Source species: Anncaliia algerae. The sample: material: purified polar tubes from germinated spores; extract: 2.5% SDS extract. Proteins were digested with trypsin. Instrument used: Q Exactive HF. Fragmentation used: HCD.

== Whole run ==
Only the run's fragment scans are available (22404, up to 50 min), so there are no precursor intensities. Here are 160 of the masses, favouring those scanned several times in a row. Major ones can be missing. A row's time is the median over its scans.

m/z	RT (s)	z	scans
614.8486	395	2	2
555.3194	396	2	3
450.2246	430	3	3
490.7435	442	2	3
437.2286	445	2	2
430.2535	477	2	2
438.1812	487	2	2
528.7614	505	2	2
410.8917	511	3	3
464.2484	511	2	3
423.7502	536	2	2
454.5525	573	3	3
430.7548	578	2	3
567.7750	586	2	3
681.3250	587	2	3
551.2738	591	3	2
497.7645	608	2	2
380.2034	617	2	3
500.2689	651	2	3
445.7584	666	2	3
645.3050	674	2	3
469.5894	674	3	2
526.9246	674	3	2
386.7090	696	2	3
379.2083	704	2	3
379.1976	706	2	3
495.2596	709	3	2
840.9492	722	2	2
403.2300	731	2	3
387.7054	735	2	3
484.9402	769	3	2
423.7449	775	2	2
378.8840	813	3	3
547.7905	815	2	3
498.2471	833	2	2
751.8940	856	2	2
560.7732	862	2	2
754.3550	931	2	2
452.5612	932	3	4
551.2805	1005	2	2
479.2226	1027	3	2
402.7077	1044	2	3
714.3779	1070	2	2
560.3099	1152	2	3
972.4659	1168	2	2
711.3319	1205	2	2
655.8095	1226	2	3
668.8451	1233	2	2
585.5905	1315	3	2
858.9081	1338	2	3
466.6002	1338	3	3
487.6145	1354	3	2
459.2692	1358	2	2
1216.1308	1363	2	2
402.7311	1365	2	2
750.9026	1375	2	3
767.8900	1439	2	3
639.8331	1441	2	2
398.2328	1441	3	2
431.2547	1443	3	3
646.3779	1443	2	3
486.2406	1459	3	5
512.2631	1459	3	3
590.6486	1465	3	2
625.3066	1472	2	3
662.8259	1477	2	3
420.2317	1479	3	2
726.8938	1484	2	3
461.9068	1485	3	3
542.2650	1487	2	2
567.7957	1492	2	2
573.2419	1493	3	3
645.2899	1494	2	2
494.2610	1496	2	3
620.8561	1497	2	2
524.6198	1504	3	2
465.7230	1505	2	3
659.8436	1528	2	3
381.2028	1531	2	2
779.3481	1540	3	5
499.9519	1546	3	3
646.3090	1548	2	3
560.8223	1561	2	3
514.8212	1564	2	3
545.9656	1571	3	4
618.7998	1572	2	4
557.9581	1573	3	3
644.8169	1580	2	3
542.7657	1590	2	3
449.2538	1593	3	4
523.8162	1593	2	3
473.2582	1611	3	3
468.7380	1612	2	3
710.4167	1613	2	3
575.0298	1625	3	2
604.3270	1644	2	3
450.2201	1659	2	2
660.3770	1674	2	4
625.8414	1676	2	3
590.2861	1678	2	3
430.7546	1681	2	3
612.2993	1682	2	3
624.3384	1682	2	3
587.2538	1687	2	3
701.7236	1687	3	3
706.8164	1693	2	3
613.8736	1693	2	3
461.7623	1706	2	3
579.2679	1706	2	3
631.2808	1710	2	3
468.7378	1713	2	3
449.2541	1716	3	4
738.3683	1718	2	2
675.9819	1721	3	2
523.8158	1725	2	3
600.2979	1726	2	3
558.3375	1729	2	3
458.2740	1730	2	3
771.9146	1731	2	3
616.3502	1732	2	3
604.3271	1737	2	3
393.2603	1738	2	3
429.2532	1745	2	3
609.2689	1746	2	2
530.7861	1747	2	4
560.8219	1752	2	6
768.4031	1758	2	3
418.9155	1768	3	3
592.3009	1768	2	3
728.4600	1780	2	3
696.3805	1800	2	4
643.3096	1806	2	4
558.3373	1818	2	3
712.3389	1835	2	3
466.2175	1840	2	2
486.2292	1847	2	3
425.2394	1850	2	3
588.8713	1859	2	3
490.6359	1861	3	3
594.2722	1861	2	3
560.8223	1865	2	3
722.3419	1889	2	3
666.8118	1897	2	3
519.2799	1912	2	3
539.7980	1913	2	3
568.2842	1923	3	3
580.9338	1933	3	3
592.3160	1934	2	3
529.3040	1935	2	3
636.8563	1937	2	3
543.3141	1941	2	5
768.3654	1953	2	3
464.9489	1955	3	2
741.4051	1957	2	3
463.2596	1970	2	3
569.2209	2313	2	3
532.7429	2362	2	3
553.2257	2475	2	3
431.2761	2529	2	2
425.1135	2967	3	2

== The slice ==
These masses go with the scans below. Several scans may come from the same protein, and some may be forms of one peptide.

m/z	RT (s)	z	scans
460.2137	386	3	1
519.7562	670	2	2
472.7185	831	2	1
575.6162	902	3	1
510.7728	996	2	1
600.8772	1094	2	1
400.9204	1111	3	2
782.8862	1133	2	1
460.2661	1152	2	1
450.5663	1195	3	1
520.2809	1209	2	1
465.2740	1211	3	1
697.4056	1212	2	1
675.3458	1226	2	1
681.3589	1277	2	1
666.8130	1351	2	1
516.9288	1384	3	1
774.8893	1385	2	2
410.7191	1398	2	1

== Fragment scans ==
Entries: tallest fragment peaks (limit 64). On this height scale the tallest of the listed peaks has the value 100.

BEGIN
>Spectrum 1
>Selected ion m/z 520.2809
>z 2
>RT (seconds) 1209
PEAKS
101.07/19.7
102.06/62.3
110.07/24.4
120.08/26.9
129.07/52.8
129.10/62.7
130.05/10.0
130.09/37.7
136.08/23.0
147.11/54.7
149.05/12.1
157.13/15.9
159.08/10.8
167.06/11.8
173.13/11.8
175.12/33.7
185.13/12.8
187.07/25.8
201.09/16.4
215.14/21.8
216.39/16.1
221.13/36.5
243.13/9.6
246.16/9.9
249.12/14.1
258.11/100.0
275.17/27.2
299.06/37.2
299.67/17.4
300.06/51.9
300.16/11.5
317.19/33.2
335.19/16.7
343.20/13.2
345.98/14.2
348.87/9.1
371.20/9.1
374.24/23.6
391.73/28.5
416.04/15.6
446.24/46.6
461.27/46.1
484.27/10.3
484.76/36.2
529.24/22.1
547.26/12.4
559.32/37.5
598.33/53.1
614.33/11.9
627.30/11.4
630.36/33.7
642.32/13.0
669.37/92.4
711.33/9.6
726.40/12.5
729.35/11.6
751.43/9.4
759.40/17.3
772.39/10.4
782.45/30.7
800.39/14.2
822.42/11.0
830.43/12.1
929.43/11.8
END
Possible sequences:
- AGEIAHSVGAK - 99%
Protein: 60S ribosomal protein L32 (H312_01300, A0A059F2R9)
Annotation: 147.11 (y1), 275.17 (y3), 374.24 (y4), 461.27 (y5), 598.33 (y6), 299.67 (y6++), 669.37 (y7), 335.19 (y7++), 782.45 (y8), 391.73 (y8++), 484.76 (y10++), 129.07 (b2), 258.11 (b3), 371.20 (b4), 822.42 (b9), 129.10 (y1-H2O), 130.09 (y1-NH3), 101.07 (a2), 343.20 (a4), 157.13 (int(IA-CO)), 159.08 (int(GE-CO)), 185.13 (int(IA)), 187.07 (int(GE)), 215.14 (int(EI-CO)), 243.13 (int(EI)), 102.06 (imm E), 110.07 (imm H)

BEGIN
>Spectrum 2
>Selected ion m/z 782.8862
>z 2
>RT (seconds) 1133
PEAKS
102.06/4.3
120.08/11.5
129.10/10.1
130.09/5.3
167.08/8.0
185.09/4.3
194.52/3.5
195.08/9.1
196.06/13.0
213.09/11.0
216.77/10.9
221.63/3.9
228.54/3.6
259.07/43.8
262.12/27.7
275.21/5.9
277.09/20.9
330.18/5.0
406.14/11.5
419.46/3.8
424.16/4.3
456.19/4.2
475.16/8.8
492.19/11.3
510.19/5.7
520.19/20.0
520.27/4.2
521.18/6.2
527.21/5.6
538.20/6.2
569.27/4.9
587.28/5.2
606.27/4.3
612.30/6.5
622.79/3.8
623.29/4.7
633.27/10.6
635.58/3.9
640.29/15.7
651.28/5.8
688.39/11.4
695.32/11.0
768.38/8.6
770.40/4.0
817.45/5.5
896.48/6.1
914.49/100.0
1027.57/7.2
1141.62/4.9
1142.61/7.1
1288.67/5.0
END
Possible sequences:
- EM(ox)FNIPEGENIKK - 99%
Protein: 40S ribosomal protein S6 (H312_01338, A0A059F238)
Annotation: 275.21 (y2), 688.39 (y6), 817.45 (y7), 914.49 (y8), 1027.57 (y9), 1141.62 (y10), 1288.67 (y11), 277.09 (b2), 424.16 (b3), 538.20 (b4), 651.28 (b5), 129.10 (y1-H2O), 130.09 (y1-NH3), 896.48 (y8-H2O), 213.09 (b2-CH4SO), 259.07 (b2-H2O), 406.14 (b3-H2O), 520.19 (b4-H2O), 521.18 (b4-NH3), 587.28 (b5-CH4SO), 633.27 (b5-H2O), 102.06 (a1), 623.29 (a5), 262.12 (int(FN)), 527.21 (int(PEGEN)), 640.29 (int(PEGENI)), 120.08 (imm F)

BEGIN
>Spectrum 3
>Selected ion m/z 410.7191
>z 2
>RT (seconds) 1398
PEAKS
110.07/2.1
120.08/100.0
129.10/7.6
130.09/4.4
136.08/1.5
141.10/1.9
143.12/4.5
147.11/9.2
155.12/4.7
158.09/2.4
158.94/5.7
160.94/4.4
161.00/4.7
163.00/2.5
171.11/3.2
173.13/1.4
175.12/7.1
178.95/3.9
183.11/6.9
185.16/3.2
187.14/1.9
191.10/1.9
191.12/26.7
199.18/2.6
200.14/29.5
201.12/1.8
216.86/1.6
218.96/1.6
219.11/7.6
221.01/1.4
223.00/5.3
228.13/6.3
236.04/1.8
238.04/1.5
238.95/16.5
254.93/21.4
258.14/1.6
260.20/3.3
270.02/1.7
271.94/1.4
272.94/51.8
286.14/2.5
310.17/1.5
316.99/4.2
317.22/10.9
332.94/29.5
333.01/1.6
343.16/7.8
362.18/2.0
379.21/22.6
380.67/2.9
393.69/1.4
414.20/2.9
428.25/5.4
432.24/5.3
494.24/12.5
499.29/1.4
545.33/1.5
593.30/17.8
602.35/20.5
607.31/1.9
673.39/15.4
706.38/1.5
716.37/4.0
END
Possible sequences:
- NLVDGFR - 95%
Protein: 60S ribosomal protein L32 (H312_01300, A0A059F2R9)
Annotation: 175.12 (y1), 379.21 (y3), 494.24 (y4), 593.30 (y5), 228.13 (b2), 158.09 (y1-NH3), 362.18 (y3-NH3), 310.17 (b3-NH3), 200.14 (a2), 120.08 (imm F)

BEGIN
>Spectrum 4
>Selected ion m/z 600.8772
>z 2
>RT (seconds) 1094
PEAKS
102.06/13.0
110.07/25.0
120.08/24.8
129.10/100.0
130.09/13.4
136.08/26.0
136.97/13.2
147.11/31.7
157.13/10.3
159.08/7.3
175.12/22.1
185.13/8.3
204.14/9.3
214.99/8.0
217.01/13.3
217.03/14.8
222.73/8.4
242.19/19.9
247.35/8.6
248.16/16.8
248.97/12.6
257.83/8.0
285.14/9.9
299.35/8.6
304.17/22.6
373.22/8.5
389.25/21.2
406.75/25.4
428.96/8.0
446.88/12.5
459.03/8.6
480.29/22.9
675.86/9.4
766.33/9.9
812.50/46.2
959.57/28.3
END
Possible sequences:
- IKFPTIKPTR - 90%
Protein: 40S ribosomal protein S6 (H312_01338, A0A059F238)
Annotation: 175.12 (y1), 373.22 (y3), 812.50 (y7), 406.75 (y7++), 959.57 (y8), 480.29 (y8++), 242.19 (b2), 389.25 (b3), 120.08 (imm F)

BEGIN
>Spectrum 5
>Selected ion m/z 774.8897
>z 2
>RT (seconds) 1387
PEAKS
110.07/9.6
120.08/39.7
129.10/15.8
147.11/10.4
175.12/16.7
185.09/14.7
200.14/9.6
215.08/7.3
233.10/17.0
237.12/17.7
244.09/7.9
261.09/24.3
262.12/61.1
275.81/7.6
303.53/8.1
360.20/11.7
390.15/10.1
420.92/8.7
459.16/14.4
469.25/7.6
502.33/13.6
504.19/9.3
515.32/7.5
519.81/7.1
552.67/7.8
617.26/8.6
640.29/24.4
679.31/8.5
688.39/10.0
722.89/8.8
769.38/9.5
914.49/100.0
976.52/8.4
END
Relative to scan 2, this peptide measures about 15.99 Da lighter. Recurring here: that scan's y6 and y8. Shifted by that mass: that scan's b2 to 261.09.
Possible sequences:
- EMFNIPEGENIKK - 90%
Protein: 40S ribosomal protein S6 (H312_01338, A0A059F238)
Annotation: 147.11 (y1), 502.33 (y4), 688.39 (y6), 914.49 (y8), 261.09 (b2), 129.10 (y1-H2O), 390.15 (b3-H2O), 504.19 (b4-H2O), 617.26 (b5-H2O), 233.10 (a2), 244.09 (int(EN)), 262.12 (int(FN)), 640.29 (int(PEGENI)), 120.08 (imm F)

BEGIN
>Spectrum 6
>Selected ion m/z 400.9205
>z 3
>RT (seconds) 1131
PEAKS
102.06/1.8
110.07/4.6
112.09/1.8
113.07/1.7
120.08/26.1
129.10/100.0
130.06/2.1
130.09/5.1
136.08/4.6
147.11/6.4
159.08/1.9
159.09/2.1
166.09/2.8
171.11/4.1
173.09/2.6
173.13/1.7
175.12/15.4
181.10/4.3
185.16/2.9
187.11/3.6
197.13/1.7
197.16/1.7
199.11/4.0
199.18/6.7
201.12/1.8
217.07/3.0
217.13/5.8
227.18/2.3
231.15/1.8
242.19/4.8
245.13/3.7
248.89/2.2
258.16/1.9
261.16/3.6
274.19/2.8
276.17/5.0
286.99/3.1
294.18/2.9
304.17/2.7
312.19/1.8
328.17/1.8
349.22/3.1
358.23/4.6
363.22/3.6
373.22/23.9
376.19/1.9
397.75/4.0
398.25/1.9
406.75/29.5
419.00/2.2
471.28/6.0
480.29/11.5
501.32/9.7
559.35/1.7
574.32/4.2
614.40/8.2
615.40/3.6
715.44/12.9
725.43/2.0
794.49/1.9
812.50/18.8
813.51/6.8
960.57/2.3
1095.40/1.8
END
Same neutral mass as scan 4, at another charge. Recurring here: scan 4's b2, y1, y3, y7, y7++ and y8++.
Possible sequences:
- IKFPTIKPTR - 99%
Protein: 40S ribosomal protein S6 (H312_01338, A0A059F238)
Annotation: 175.12 (y1), 276.17 (y2), 373.22 (y3), 187.11 (y3++), 501.32 (y4), 614.40 (y5), 715.44 (y6), 358.23 (y6++), 812.50 (y7), 406.75 (y7++), 480.29 (y8++), 242.19 (b2), 294.18 (b5++), 258.16 (y2-H2O), 349.22 (y6-H2O++), 794.49 (y7-H2O), 397.75 (y7-H2O++), 398.25 (y7-NH3++), 471.28 (y8-H2O++), 171.11 (int(PT-CO)), 181.10 (int(PT-H2O)), 199.11 (int(PT)), 217.13 (int(FP-CO)), 245.13 (int(FP)), 312.19 (int(PTI)), 112.09 (imm R-NH3), 120.08 (imm F)

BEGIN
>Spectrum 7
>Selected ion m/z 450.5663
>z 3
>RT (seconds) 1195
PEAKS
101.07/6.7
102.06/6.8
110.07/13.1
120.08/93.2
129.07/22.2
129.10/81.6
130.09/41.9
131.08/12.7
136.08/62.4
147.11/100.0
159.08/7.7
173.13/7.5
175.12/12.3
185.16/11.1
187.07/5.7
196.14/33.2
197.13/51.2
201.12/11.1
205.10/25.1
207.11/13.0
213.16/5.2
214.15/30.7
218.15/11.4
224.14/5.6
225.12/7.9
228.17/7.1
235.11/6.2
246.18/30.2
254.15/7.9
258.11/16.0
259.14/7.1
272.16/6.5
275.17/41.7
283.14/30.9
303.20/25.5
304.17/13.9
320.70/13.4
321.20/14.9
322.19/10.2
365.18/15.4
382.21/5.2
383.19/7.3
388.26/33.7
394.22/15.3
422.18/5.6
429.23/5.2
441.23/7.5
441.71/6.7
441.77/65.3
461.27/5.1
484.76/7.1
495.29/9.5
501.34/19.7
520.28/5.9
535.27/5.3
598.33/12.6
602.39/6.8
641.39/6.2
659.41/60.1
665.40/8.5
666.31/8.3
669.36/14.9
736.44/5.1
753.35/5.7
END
Against scan 1, the neutral mass is about 310.13 Da heavier. Recurring here: that scan's y1, y3, y5, y6, y7 and y10++.
Possible sequences:
- FYAGEIAHSVGAK - 99%
Protein: 60S ribosomal protein L32 (H312_01300, A0A059F2R9)
Annotation: 147.11 (y1), 218.15 (y2), 275.17 (y3), 461.27 (y5), 598.33 (y6), 669.36 (y7), 484.76 (y10++), 520.28 (y11++), 129.10 (y1-H2O), 130.09 (y1-NH3), 201.12 (y2-NH3), 283.14 (a2), 258.11 (int(AGE)), 322.19 (int(IAH)), 102.06 (imm E), 110.07 (imm H), 120.08 (imm F), 136.08 (imm Y)

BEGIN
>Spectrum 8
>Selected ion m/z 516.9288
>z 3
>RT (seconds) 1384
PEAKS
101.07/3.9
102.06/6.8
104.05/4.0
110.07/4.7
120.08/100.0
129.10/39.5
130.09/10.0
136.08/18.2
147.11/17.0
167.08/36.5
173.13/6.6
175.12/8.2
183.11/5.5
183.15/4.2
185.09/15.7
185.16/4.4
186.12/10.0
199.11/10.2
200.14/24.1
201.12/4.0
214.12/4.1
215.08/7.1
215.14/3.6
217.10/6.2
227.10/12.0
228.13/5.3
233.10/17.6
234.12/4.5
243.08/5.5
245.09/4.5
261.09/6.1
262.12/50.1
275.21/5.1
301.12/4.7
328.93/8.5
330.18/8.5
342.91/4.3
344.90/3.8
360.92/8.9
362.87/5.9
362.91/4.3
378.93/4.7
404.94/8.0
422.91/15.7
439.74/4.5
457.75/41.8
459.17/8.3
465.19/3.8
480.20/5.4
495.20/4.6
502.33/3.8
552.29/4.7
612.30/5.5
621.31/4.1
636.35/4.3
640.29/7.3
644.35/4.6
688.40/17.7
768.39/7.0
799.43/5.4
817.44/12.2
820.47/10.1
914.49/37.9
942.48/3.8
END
The same neutral mass as scan 5, at another charge and at about the same time. Shared peaks include scan 5's b2, y1, y4, y6 and y8.
Possible sequences:
- EMFNIPEGENIKK - 99%
Protein: 40S ribosomal protein S6 (H312_01338, A0A059F238)
Annotation: 147.11 (y1), 275.21 (y2), 502.33 (y4), 688.40 (y6), 817.44 (y7), 914.49 (y8), 457.75 (y8++), 261.09 (b2), 129.10 (y1-H2O), 130.09 (y1-NH3), 799.43 (y7-H2O), 243.08 (b2-H2O), 102.06 (a1), 233.10 (a2), 301.12 (int(GEN)), 640.29 (int(PEGENI)), 104.05 (imm M), 120.08 (imm F)

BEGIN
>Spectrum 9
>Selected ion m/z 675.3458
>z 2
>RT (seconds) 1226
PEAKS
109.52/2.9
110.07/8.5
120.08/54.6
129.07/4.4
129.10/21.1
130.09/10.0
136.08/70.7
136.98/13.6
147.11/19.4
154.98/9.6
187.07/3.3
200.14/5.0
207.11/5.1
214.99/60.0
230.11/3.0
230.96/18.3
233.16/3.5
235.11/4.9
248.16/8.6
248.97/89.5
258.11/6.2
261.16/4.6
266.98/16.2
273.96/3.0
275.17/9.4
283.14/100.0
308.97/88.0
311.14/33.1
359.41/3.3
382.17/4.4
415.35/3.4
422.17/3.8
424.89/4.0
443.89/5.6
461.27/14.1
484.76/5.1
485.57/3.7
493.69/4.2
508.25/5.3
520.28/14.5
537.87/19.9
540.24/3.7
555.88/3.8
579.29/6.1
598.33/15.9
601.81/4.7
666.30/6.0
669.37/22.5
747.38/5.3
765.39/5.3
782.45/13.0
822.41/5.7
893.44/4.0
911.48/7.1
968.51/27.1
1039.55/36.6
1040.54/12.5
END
Same neutral mass as scan 7, in a different charge state. Shared peaks include that scan's y1, y3, y5, y6, y7, y10++ and y11++.
Possible sequences:
- FYAGEIAHSVGAK - 99%
Protein: 60S ribosomal protein L32 (H312_01300, A0A059F2R9)
Annotation: 147.11 (y1), 275.17 (y3), 461.27 (y5), 598.33 (y6), 669.37 (y7), 782.45 (y8), 911.48 (y9), 968.51 (y10), 484.76 (y10++), 1039.55 (y11), 520.28 (y11++), 601.81 (y12++), 311.14 (b2), 382.17 (b3), 129.10 (y1-H2O), 130.09 (y1-NH3), 200.14 (y2-H2O), 283.14 (a2), 129.07 (int(AG)), 187.07 (int(GE)), 207.11 (int(YA-CO)), 235.11 (int(YA)), 258.11 (int(AGE)), 110.07 (imm H), 120.08 (imm F), 136.08 (imm Y)

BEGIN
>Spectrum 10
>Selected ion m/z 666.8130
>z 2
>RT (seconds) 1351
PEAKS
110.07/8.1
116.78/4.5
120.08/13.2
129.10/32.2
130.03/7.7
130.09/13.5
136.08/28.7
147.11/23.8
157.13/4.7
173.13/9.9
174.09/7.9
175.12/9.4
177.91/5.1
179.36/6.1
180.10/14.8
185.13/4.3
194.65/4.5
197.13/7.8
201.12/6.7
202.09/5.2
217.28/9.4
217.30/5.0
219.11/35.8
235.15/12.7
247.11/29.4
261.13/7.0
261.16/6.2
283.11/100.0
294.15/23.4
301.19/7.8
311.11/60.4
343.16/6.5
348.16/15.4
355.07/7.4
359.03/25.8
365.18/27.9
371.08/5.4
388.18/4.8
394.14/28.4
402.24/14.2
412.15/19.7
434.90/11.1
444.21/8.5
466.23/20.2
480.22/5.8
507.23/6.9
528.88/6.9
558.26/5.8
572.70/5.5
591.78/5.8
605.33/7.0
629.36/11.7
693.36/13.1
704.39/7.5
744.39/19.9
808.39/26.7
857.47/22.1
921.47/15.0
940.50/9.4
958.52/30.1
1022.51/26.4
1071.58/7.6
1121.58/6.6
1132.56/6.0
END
Possible sequences:
- M(ox)YTIDNLTAM(ox)K - 99%
Protein: 40S ribosomal protein S6 (H312_01338, A0A059F238)
Annotation: 147.11 (y1), 294.15 (y2), 365.18 (y3), 466.23 (y4), 693.36 (y6), 808.39 (y7), 921.47 (y8), 1022.51 (y9), 311.11 (b2), 412.15 (b3), 129.10 (y1-H2O), 130.09 (y1-NH3), 301.19 (y3-CH4SO), 348.16 (y3-NH3), 402.24 (y4-CH4SO), 629.36 (y6-CH4SO), 744.39 (y7-CH4SO), 857.47 (y8-CH4SO), 958.52 (y9-CH4SO), 1121.58 (y10-CH4SO), 247.11 (b2-CH4SO), 394.14 (b3-H2O), 507.23 (b4-H2O), 283.11 (a2), 343.16 (int(IDN)), 444.21 (int(TIDN)), 136.08 (imm Y)

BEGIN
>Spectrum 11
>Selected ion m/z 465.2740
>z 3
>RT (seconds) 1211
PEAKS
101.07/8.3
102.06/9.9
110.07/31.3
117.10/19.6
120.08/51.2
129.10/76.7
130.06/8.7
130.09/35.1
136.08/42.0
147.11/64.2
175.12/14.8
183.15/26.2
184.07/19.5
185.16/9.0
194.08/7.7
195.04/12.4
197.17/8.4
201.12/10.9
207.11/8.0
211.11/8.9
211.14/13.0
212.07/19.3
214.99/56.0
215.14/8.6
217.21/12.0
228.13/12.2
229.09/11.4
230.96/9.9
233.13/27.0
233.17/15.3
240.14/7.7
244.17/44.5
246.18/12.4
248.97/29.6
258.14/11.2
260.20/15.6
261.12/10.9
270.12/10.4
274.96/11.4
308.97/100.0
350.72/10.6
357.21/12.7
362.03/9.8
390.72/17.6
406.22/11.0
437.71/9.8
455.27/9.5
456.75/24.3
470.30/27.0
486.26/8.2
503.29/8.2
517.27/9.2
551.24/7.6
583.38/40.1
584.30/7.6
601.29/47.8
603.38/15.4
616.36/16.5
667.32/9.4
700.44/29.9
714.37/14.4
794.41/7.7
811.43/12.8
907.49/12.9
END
Possible sequences:
- KEVIIPLGGNEPK - 99%
Protein: Ribosomal protein L21e (H312_00787, A0A059F3R4)
Annotation: 147.11 (y1), 244.17 (y2), 601.29 (y6), 714.37 (y7), 811.43 (y8), 406.22 (y8++), 258.14 (b2), 357.21 (b3), 470.30 (b4), 583.38 (b5), 129.10 (y1-H2O), 130.09 (y1-NH3), 794.41 (y8-NH3), 907.49 (y9-NH3), 240.14 (b2-H2O), 228.13 (int(LGG)), 229.09 (int(GGN)), 102.06 (imm E)

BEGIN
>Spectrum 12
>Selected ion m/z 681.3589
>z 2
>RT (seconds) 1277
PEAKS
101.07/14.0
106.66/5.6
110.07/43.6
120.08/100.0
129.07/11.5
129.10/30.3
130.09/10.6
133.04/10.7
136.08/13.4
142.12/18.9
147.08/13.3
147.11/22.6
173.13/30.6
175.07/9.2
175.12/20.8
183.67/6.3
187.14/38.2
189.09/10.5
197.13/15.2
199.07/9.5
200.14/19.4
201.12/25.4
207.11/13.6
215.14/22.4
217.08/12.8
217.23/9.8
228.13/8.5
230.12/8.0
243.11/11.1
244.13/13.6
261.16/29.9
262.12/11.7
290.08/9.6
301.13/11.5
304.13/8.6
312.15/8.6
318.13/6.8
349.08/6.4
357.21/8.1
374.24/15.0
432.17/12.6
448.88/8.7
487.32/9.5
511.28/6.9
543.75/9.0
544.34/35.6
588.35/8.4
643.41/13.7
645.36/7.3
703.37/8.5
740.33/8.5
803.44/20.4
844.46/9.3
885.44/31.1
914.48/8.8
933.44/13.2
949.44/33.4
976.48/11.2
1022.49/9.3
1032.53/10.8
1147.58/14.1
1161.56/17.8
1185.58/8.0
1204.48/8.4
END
Possible sequences:
- LTDTQC(cam)VGLLNK - 99%
Protein: glutamine--tRNA ligase (H312_02431, A0A059EYP9)
Annotation: 147.11 (y1), 261.16 (y2), 374.24 (y3), 487.32 (y4), 544.34 (y5), 643.41 (y6), 803.44 (y7), 1032.53 (y9), 1147.58 (y10), 215.14 (b2), 129.10 (y1-H2O), 130.09 (y1-NH3), 244.13 (y2-NH3), 357.21 (y3-NH3), 914.48 (y8-NH3), 197.13 (b2-H2O), 312.15 (b3-H2O), 187.14 (a2), 318.13 (int(TDT)), 101.07 (imm Q), 133.04 (imm C(cam))

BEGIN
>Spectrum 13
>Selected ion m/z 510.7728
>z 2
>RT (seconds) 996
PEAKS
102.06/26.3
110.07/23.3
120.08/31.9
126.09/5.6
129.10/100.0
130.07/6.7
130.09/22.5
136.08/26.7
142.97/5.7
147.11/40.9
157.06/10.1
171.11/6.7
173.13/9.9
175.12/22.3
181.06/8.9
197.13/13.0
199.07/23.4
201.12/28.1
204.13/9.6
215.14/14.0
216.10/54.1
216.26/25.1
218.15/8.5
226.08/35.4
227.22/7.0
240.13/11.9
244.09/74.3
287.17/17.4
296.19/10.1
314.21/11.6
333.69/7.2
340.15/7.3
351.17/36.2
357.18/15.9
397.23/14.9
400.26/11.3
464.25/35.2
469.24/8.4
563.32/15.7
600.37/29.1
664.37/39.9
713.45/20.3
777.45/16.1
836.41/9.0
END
Possible sequences:
- NEITVIM(ox)GK - 99%
Protein: Ribosomal protein L21e (H312_00787, A0A059F3R4)
Annotation: 147.11 (y1), 204.13 (y2), 351.17 (y3), 464.25 (y4), 563.32 (y5), 664.37 (y6), 244.09 (b2), 357.18 (b3), 129.10 (y1-H2O), 130.09 (y1-NH3), 287.17 (y3-CH4SO), 400.26 (y4-CH4SO), 600.37 (y6-CH4SO), 713.45 (y7-CH4SO), 226.08 (b2-H2O), 340.15 (b3-NH3), 216.10 (a2), 173.13 (int(TV-CO)), 197.13 (int(IT-H2O)), 201.12 (int(TV)), 215.14 (int(IT)), 296.19 (int(ITV-H2O)), 314.21 (int(ITV)), 102.06 (imm E)

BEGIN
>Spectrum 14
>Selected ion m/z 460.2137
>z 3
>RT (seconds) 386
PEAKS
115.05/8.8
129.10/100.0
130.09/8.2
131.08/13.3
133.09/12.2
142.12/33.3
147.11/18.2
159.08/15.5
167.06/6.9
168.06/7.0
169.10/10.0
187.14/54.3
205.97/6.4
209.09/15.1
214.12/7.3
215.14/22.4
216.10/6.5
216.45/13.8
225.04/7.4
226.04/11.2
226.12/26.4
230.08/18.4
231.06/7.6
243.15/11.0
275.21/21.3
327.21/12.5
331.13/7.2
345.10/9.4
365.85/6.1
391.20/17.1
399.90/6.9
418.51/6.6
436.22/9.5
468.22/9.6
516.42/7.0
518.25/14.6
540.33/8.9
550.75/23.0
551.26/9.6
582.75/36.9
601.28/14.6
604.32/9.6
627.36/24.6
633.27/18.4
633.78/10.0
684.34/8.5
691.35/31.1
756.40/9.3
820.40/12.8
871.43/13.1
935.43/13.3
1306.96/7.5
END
Possible sequences:
- ITGGDDESGRPM(ox)K - 99%
Protein: 40S ribosomal protein S6 (H312_01338, A0A059F238)
Annotation: 147.11 (y1), 391.20 (y3), 604.32 (y5), 691.35 (y6), 820.40 (y7), 935.43 (y8), 468.22 (y8++), 582.75 (y11++), 633.27 (y12++), 215.14 (b2), 129.10 (y1-H2O), 130.09 (y1-NH3), 327.21 (y3-CH4SO), 540.33 (y5-CH4SO), 627.36 (y6-CH4SO), 756.40 (y7-CH4SO), 871.43 (y8-CH4SO), 436.22 (y8-CH4SO++), 550.75 (y11-CH4SO++), 601.28 (y12-CH4SO++), 187.14 (a2), 216.10 (int(TGG)), 230.08 (int(GGD)), 331.13 (int(TGGD)), 345.10 (int(GGDD))

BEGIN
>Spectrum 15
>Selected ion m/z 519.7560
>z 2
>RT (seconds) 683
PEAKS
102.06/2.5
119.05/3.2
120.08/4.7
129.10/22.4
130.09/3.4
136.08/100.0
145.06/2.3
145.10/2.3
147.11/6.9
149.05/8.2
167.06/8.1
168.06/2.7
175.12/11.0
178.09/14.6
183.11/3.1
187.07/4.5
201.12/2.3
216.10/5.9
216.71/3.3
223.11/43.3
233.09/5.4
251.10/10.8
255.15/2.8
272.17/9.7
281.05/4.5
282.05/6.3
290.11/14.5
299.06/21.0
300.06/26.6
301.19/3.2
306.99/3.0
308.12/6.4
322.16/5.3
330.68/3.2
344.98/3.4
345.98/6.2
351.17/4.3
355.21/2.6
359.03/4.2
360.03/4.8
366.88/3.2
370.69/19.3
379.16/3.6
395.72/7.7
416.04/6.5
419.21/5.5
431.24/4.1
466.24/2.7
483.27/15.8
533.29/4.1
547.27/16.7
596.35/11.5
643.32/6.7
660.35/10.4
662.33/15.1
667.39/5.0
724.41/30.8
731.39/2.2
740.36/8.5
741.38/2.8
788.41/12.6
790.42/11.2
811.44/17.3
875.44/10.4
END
Possible sequences:
- YSGAIQM(ox)PR - 99%
Protein: 60S ribosomal protein L32 (H312_01300, A0A059F2R9)
Annotation: 175.12 (y1), 272.17 (y2), 419.21 (y3), 547.27 (y4), 660.35 (y5), 330.68 (y5++), 731.39 (y6), 788.41 (y7), 875.44 (y8), 251.10 (b2), 308.12 (b3), 379.16 (b4), 255.15 (y2-NH3), 355.21 (y3-CH4SO), 483.27 (y4-CH4SO), 596.35 (y5-CH4SO), 322.16 (y5-NH3++), 667.39 (y6-CH4SO), 724.41 (y7-CH4SO), 811.44 (y8-CH4SO), 233.09 (b2-H2O), 290.11 (b3-H2O), 223.11 (a2), 351.17 (a4), 145.06 (int(SG)), 216.10 (int(SGA)), 136.08 (imm Y)

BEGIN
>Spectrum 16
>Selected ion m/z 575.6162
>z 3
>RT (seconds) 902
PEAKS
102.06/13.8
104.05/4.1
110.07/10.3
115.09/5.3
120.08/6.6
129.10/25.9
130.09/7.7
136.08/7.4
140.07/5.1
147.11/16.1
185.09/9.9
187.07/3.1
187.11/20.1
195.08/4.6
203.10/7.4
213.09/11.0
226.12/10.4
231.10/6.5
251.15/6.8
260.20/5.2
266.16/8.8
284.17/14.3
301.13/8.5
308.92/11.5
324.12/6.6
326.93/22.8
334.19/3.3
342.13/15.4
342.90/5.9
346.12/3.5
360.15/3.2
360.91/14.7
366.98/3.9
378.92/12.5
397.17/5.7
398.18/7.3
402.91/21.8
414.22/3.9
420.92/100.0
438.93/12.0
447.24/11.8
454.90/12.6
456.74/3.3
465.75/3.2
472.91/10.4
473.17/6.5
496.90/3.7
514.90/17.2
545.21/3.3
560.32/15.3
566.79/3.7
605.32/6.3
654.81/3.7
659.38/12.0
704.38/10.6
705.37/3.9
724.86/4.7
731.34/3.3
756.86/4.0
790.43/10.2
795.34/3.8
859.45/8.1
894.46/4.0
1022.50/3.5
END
Possible sequences:
- LHM(ox)PGENPQVSEEIK isolated at M+1 - 90%
Protein: glutamine--tRNA ligase (H312_02431, A0A059EYP9)
Annotation: 147.11 (y1), 260.20 (y2), 605.32 (y5), 704.38 (y6), 251.15 (b2), 398.18 (b3), 795.34 (b7), 129.10 (y1-H2O), 130.09 (y1-NH3), 456.74 (y8-NH3++), 654.81 (y12-H2O++), 334.19 (b3-CH4SO), 731.34 (b7-CH4SO), 102.06 (imm E), 104.05 (imm M), 110.07 (imm H)

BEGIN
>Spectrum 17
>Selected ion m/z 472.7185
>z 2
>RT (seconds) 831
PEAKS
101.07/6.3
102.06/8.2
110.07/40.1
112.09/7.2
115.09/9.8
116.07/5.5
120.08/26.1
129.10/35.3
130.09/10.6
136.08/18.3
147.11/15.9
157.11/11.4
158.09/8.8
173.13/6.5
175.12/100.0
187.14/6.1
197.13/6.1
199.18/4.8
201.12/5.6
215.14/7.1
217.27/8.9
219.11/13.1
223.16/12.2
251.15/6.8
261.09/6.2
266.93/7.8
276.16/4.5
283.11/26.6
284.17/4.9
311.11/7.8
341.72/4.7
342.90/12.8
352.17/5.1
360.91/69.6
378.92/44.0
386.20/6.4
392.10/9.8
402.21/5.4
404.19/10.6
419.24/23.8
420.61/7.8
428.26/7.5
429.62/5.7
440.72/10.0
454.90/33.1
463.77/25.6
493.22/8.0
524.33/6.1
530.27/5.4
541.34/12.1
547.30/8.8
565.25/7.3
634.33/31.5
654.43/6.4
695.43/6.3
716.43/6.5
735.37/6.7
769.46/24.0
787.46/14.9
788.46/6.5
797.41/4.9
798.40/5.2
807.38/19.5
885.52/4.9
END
Possible sequences:
- M(ox)YSQPFR - 90%
Protein: Ribosomal protein L21e (H312_00787, A0A059F3R4)
Annotation: 175.12 (y1), 419.24 (y3), 547.30 (y4), 634.33 (y5), 797.41 (y6), 311.11 (b2), 157.11 (y1-H2O), 158.09 (y1-NH3), 402.21 (y3-NH3), 530.27 (y4-NH3), 283.11 (a2), 440.72 (parent-CH4SO++), 101.07 (imm Q), 112.09 (imm R-NH3), 120.08 (imm F), 136.08 (imm Y)

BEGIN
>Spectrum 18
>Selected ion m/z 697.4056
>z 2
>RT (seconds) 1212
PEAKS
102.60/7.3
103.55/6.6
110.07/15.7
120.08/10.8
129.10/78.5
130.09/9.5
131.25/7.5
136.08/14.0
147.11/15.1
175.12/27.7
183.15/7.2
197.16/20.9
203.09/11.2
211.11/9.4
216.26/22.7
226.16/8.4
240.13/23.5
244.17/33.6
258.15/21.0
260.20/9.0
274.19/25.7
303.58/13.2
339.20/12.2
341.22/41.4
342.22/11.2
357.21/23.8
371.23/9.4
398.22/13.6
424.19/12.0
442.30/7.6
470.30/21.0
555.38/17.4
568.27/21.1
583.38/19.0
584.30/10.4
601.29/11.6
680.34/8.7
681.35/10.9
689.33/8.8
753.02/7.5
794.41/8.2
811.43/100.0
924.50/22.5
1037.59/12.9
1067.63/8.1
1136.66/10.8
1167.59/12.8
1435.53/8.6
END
The same neutral mass as scan 11, at another charge and at about the same time. Shared peaks include that scan's b2, b3, b4, b5, y1, y2, y6 and y8.
Possible sequences:
- KEVIIPLGGNEPK - 99%
Protein: Ribosomal protein L21e (H312_00787, A0A059F3R4)
Annotation: 147.11 (y1), 244.17 (y2), 601.29 (y6), 811.43 (y8), 924.50 (y9), 1037.59 (y10), 1136.66 (y11), 258.15 (b2), 357.21 (b3), 470.30 (b4), 583.38 (b5), 129.10 (y1-H2O), 130.09 (y1-NH3), 226.16 (y2-H2O), 794.41 (y8-NH3), 240.13 (b2-H2O), 339.20 (b3-H2O), 555.38 (a5), 568.27 (int(PLGGNE))

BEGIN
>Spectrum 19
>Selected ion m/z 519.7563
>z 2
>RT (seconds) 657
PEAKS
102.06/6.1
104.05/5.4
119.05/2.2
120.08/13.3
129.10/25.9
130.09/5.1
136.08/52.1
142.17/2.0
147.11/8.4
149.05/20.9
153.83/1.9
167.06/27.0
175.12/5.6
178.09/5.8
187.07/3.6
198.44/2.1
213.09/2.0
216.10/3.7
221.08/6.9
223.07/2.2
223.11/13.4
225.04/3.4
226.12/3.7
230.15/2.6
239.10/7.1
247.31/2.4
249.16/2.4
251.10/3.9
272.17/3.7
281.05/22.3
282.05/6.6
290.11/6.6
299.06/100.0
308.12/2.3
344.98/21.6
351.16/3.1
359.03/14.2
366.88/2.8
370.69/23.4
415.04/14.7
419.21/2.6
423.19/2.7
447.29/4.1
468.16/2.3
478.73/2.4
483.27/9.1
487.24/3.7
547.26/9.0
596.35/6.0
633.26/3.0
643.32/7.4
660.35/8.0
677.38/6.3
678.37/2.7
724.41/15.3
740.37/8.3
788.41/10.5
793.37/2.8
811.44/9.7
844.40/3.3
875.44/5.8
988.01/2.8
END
Same precursor as scan 15 and at about the same time. Recurring here: scan 15's b3, y1, y2, y3, y4, y5, y7 and y8.
Possible sequences:
- YSGAIQM(ox)PR - 99%
Protein: 60S ribosomal protein L32 (H312_01300, A0A059F2R9)
Annotation: 175.12 (y1), 272.17 (y2), 419.21 (y3), 547.26 (y4), 660.35 (y5), 788.41 (y7), 875.44 (y8), 251.10 (b2), 308.12 (b3), 483.27 (y4-CH4SO), 643.32 (y5-NH3), 724.41 (y7-CH4SO), 811.44 (y8-CH4SO), 290.11 (b3-H2O), 223.11 (a2), 216.10 (int(SGA)), 104.05 (imm M), 136.08 (imm Y)

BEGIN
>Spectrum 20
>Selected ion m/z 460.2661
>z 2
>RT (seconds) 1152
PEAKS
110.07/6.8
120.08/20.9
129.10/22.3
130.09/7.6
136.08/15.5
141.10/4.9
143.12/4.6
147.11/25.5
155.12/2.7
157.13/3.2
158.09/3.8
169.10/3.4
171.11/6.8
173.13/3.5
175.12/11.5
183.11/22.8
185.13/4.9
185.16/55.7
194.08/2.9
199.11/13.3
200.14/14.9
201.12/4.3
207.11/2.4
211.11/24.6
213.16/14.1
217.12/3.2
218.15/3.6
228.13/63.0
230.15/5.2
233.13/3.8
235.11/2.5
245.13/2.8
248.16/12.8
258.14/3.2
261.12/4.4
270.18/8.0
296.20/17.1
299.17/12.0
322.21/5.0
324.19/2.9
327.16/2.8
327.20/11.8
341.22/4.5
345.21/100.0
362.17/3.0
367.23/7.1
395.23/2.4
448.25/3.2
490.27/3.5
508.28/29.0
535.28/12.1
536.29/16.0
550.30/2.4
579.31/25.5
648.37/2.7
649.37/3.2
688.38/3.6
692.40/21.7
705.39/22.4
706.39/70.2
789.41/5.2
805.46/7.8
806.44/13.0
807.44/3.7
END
Possible sequences:
- LNIAYPTK - 99%
Protein: 40S ribosomal protein S6 (H312_01338, A0A059F238)
Annotation: 147.11 (y1), 248.16 (y2), 345.21 (y3), 508.28 (y4), 579.31 (y5), 692.40 (y6), 806.44 (y7), 228.13 (b2), 341.22 (b3), 129.10 (y1-H2O), 130.09 (y1-NH3), 230.15 (y2-H2O), 327.20 (y3-H2O), 490.27 (y4-H2O), 789.41 (y7-NH3), 211.11 (b2-NH3), 324.19 (b3-NH3), 395.23 (b4-NH3), 200.14 (a2), 157.13 (int(IA-CO)), 171.11 (int(PT-CO)), 185.13 (int(IA)), 199.11 (int(PT)), 207.11 (int(AY-CO)), 233.13 (int(YP-CO)), 235.11 (int(AY)), 261.12 (int(YP)), 299.17 (int(NIA)), 362.17 (int(YPT)), 136.08 (imm Y)

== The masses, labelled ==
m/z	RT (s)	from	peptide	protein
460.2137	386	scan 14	ITGGDDESGRPM(ox)K	40S ribosomal protein S6 (A0A059F238)
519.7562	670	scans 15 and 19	YSGAIQM(ox)PR	60S ribosomal protein L32 (A0A059F2R9)
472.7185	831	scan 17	M(ox)YSQPFR	Ribosomal protein L21e (A0A059F3R4)
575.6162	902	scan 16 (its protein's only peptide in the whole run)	LHM(ox)PGENPQVSEEIK isolated at M+1	glutamine--tRNA ligase (A0A059EYP9) (rests on one peptide)
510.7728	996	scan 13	NEITVIM(ox)GK	Ribosomal protein L21e (A0A059F3R4)
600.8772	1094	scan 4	IKFPTIKPTR	40S ribosomal protein S6 (A0A059F238)
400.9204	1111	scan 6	IKFPTIKPTR	40S ribosomal protein S6 (A0A059F238)
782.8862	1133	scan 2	EM(ox)FNIPEGENIKK	40S ribosomal protein S6 (A0A059F238)
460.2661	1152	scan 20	LNIAYPTK	40S ribosomal protein S6 (A0A059F238)
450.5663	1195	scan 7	FYAGEIAHSVGAK	60S ribosomal protein L32 (A0A059F2R9)
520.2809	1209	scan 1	AGEIAHSVGAK	60S ribosomal protein L32 (A0A059F2R9)
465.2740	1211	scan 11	KEVIIPLGGNEPK	Ribosomal protein L21e (A0A059F3R4)
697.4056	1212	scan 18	KEVIIPLGGNEPK	Ribosomal protein L21e (A0A059F3R4)
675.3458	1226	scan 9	FYAGEIAHSVGAK	60S ribosomal protein L32 (A0A059F2R9)
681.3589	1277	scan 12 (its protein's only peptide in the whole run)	LTDTQC(cam)VGLLNK	glutamine--tRNA ligase (A0A059EYP9) (rests on one peptide)
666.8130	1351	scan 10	M(ox)YTIDNLTAM(ox)K	40S ribosomal protein S6 (A0A059F238)
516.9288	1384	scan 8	EMFNIPEGENIKK	40S ribosomal protein S6 (A0A059F238)
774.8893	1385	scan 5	EMFNIPEGENIKK	40S ribosomal protein S6 (A0A059F238)
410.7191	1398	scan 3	NLVDGFR	60S ribosomal protein L32 (A0A059F2R9)

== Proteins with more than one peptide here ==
- Scans 1, 3, 7, 9, 15 and 19: 4 peptides of 60S ribosomal protein L32 (H312_01300, A0A059F2R9). These scans cover residues 47-55, 66-72 and 91-103 of its 132 residues.
- Scans 2, 4, 5, 6, 8, 10, 14 and 20: 5 peptides of 40S ribosomal protein S6 (H312_01338, A0A059F238). These scans cover residues 3-10, 15-25, 51-63, 142-154 and 170-179 of its 215 residues.
- Scans 11, 13, 17 and 18: 3 peptides of Ribosomal protein L21e (H312_00787, A0A059F3R4). These scans cover residues 13-19, 69-77 and 137-149 of its 160 residues.
- Scans 12 and 16: 2 peptides of glutamine--tRNA ligase (H312_02431, A0A059EYP9). These scans cover residues 156-170 and 587-598 of its 710 residues.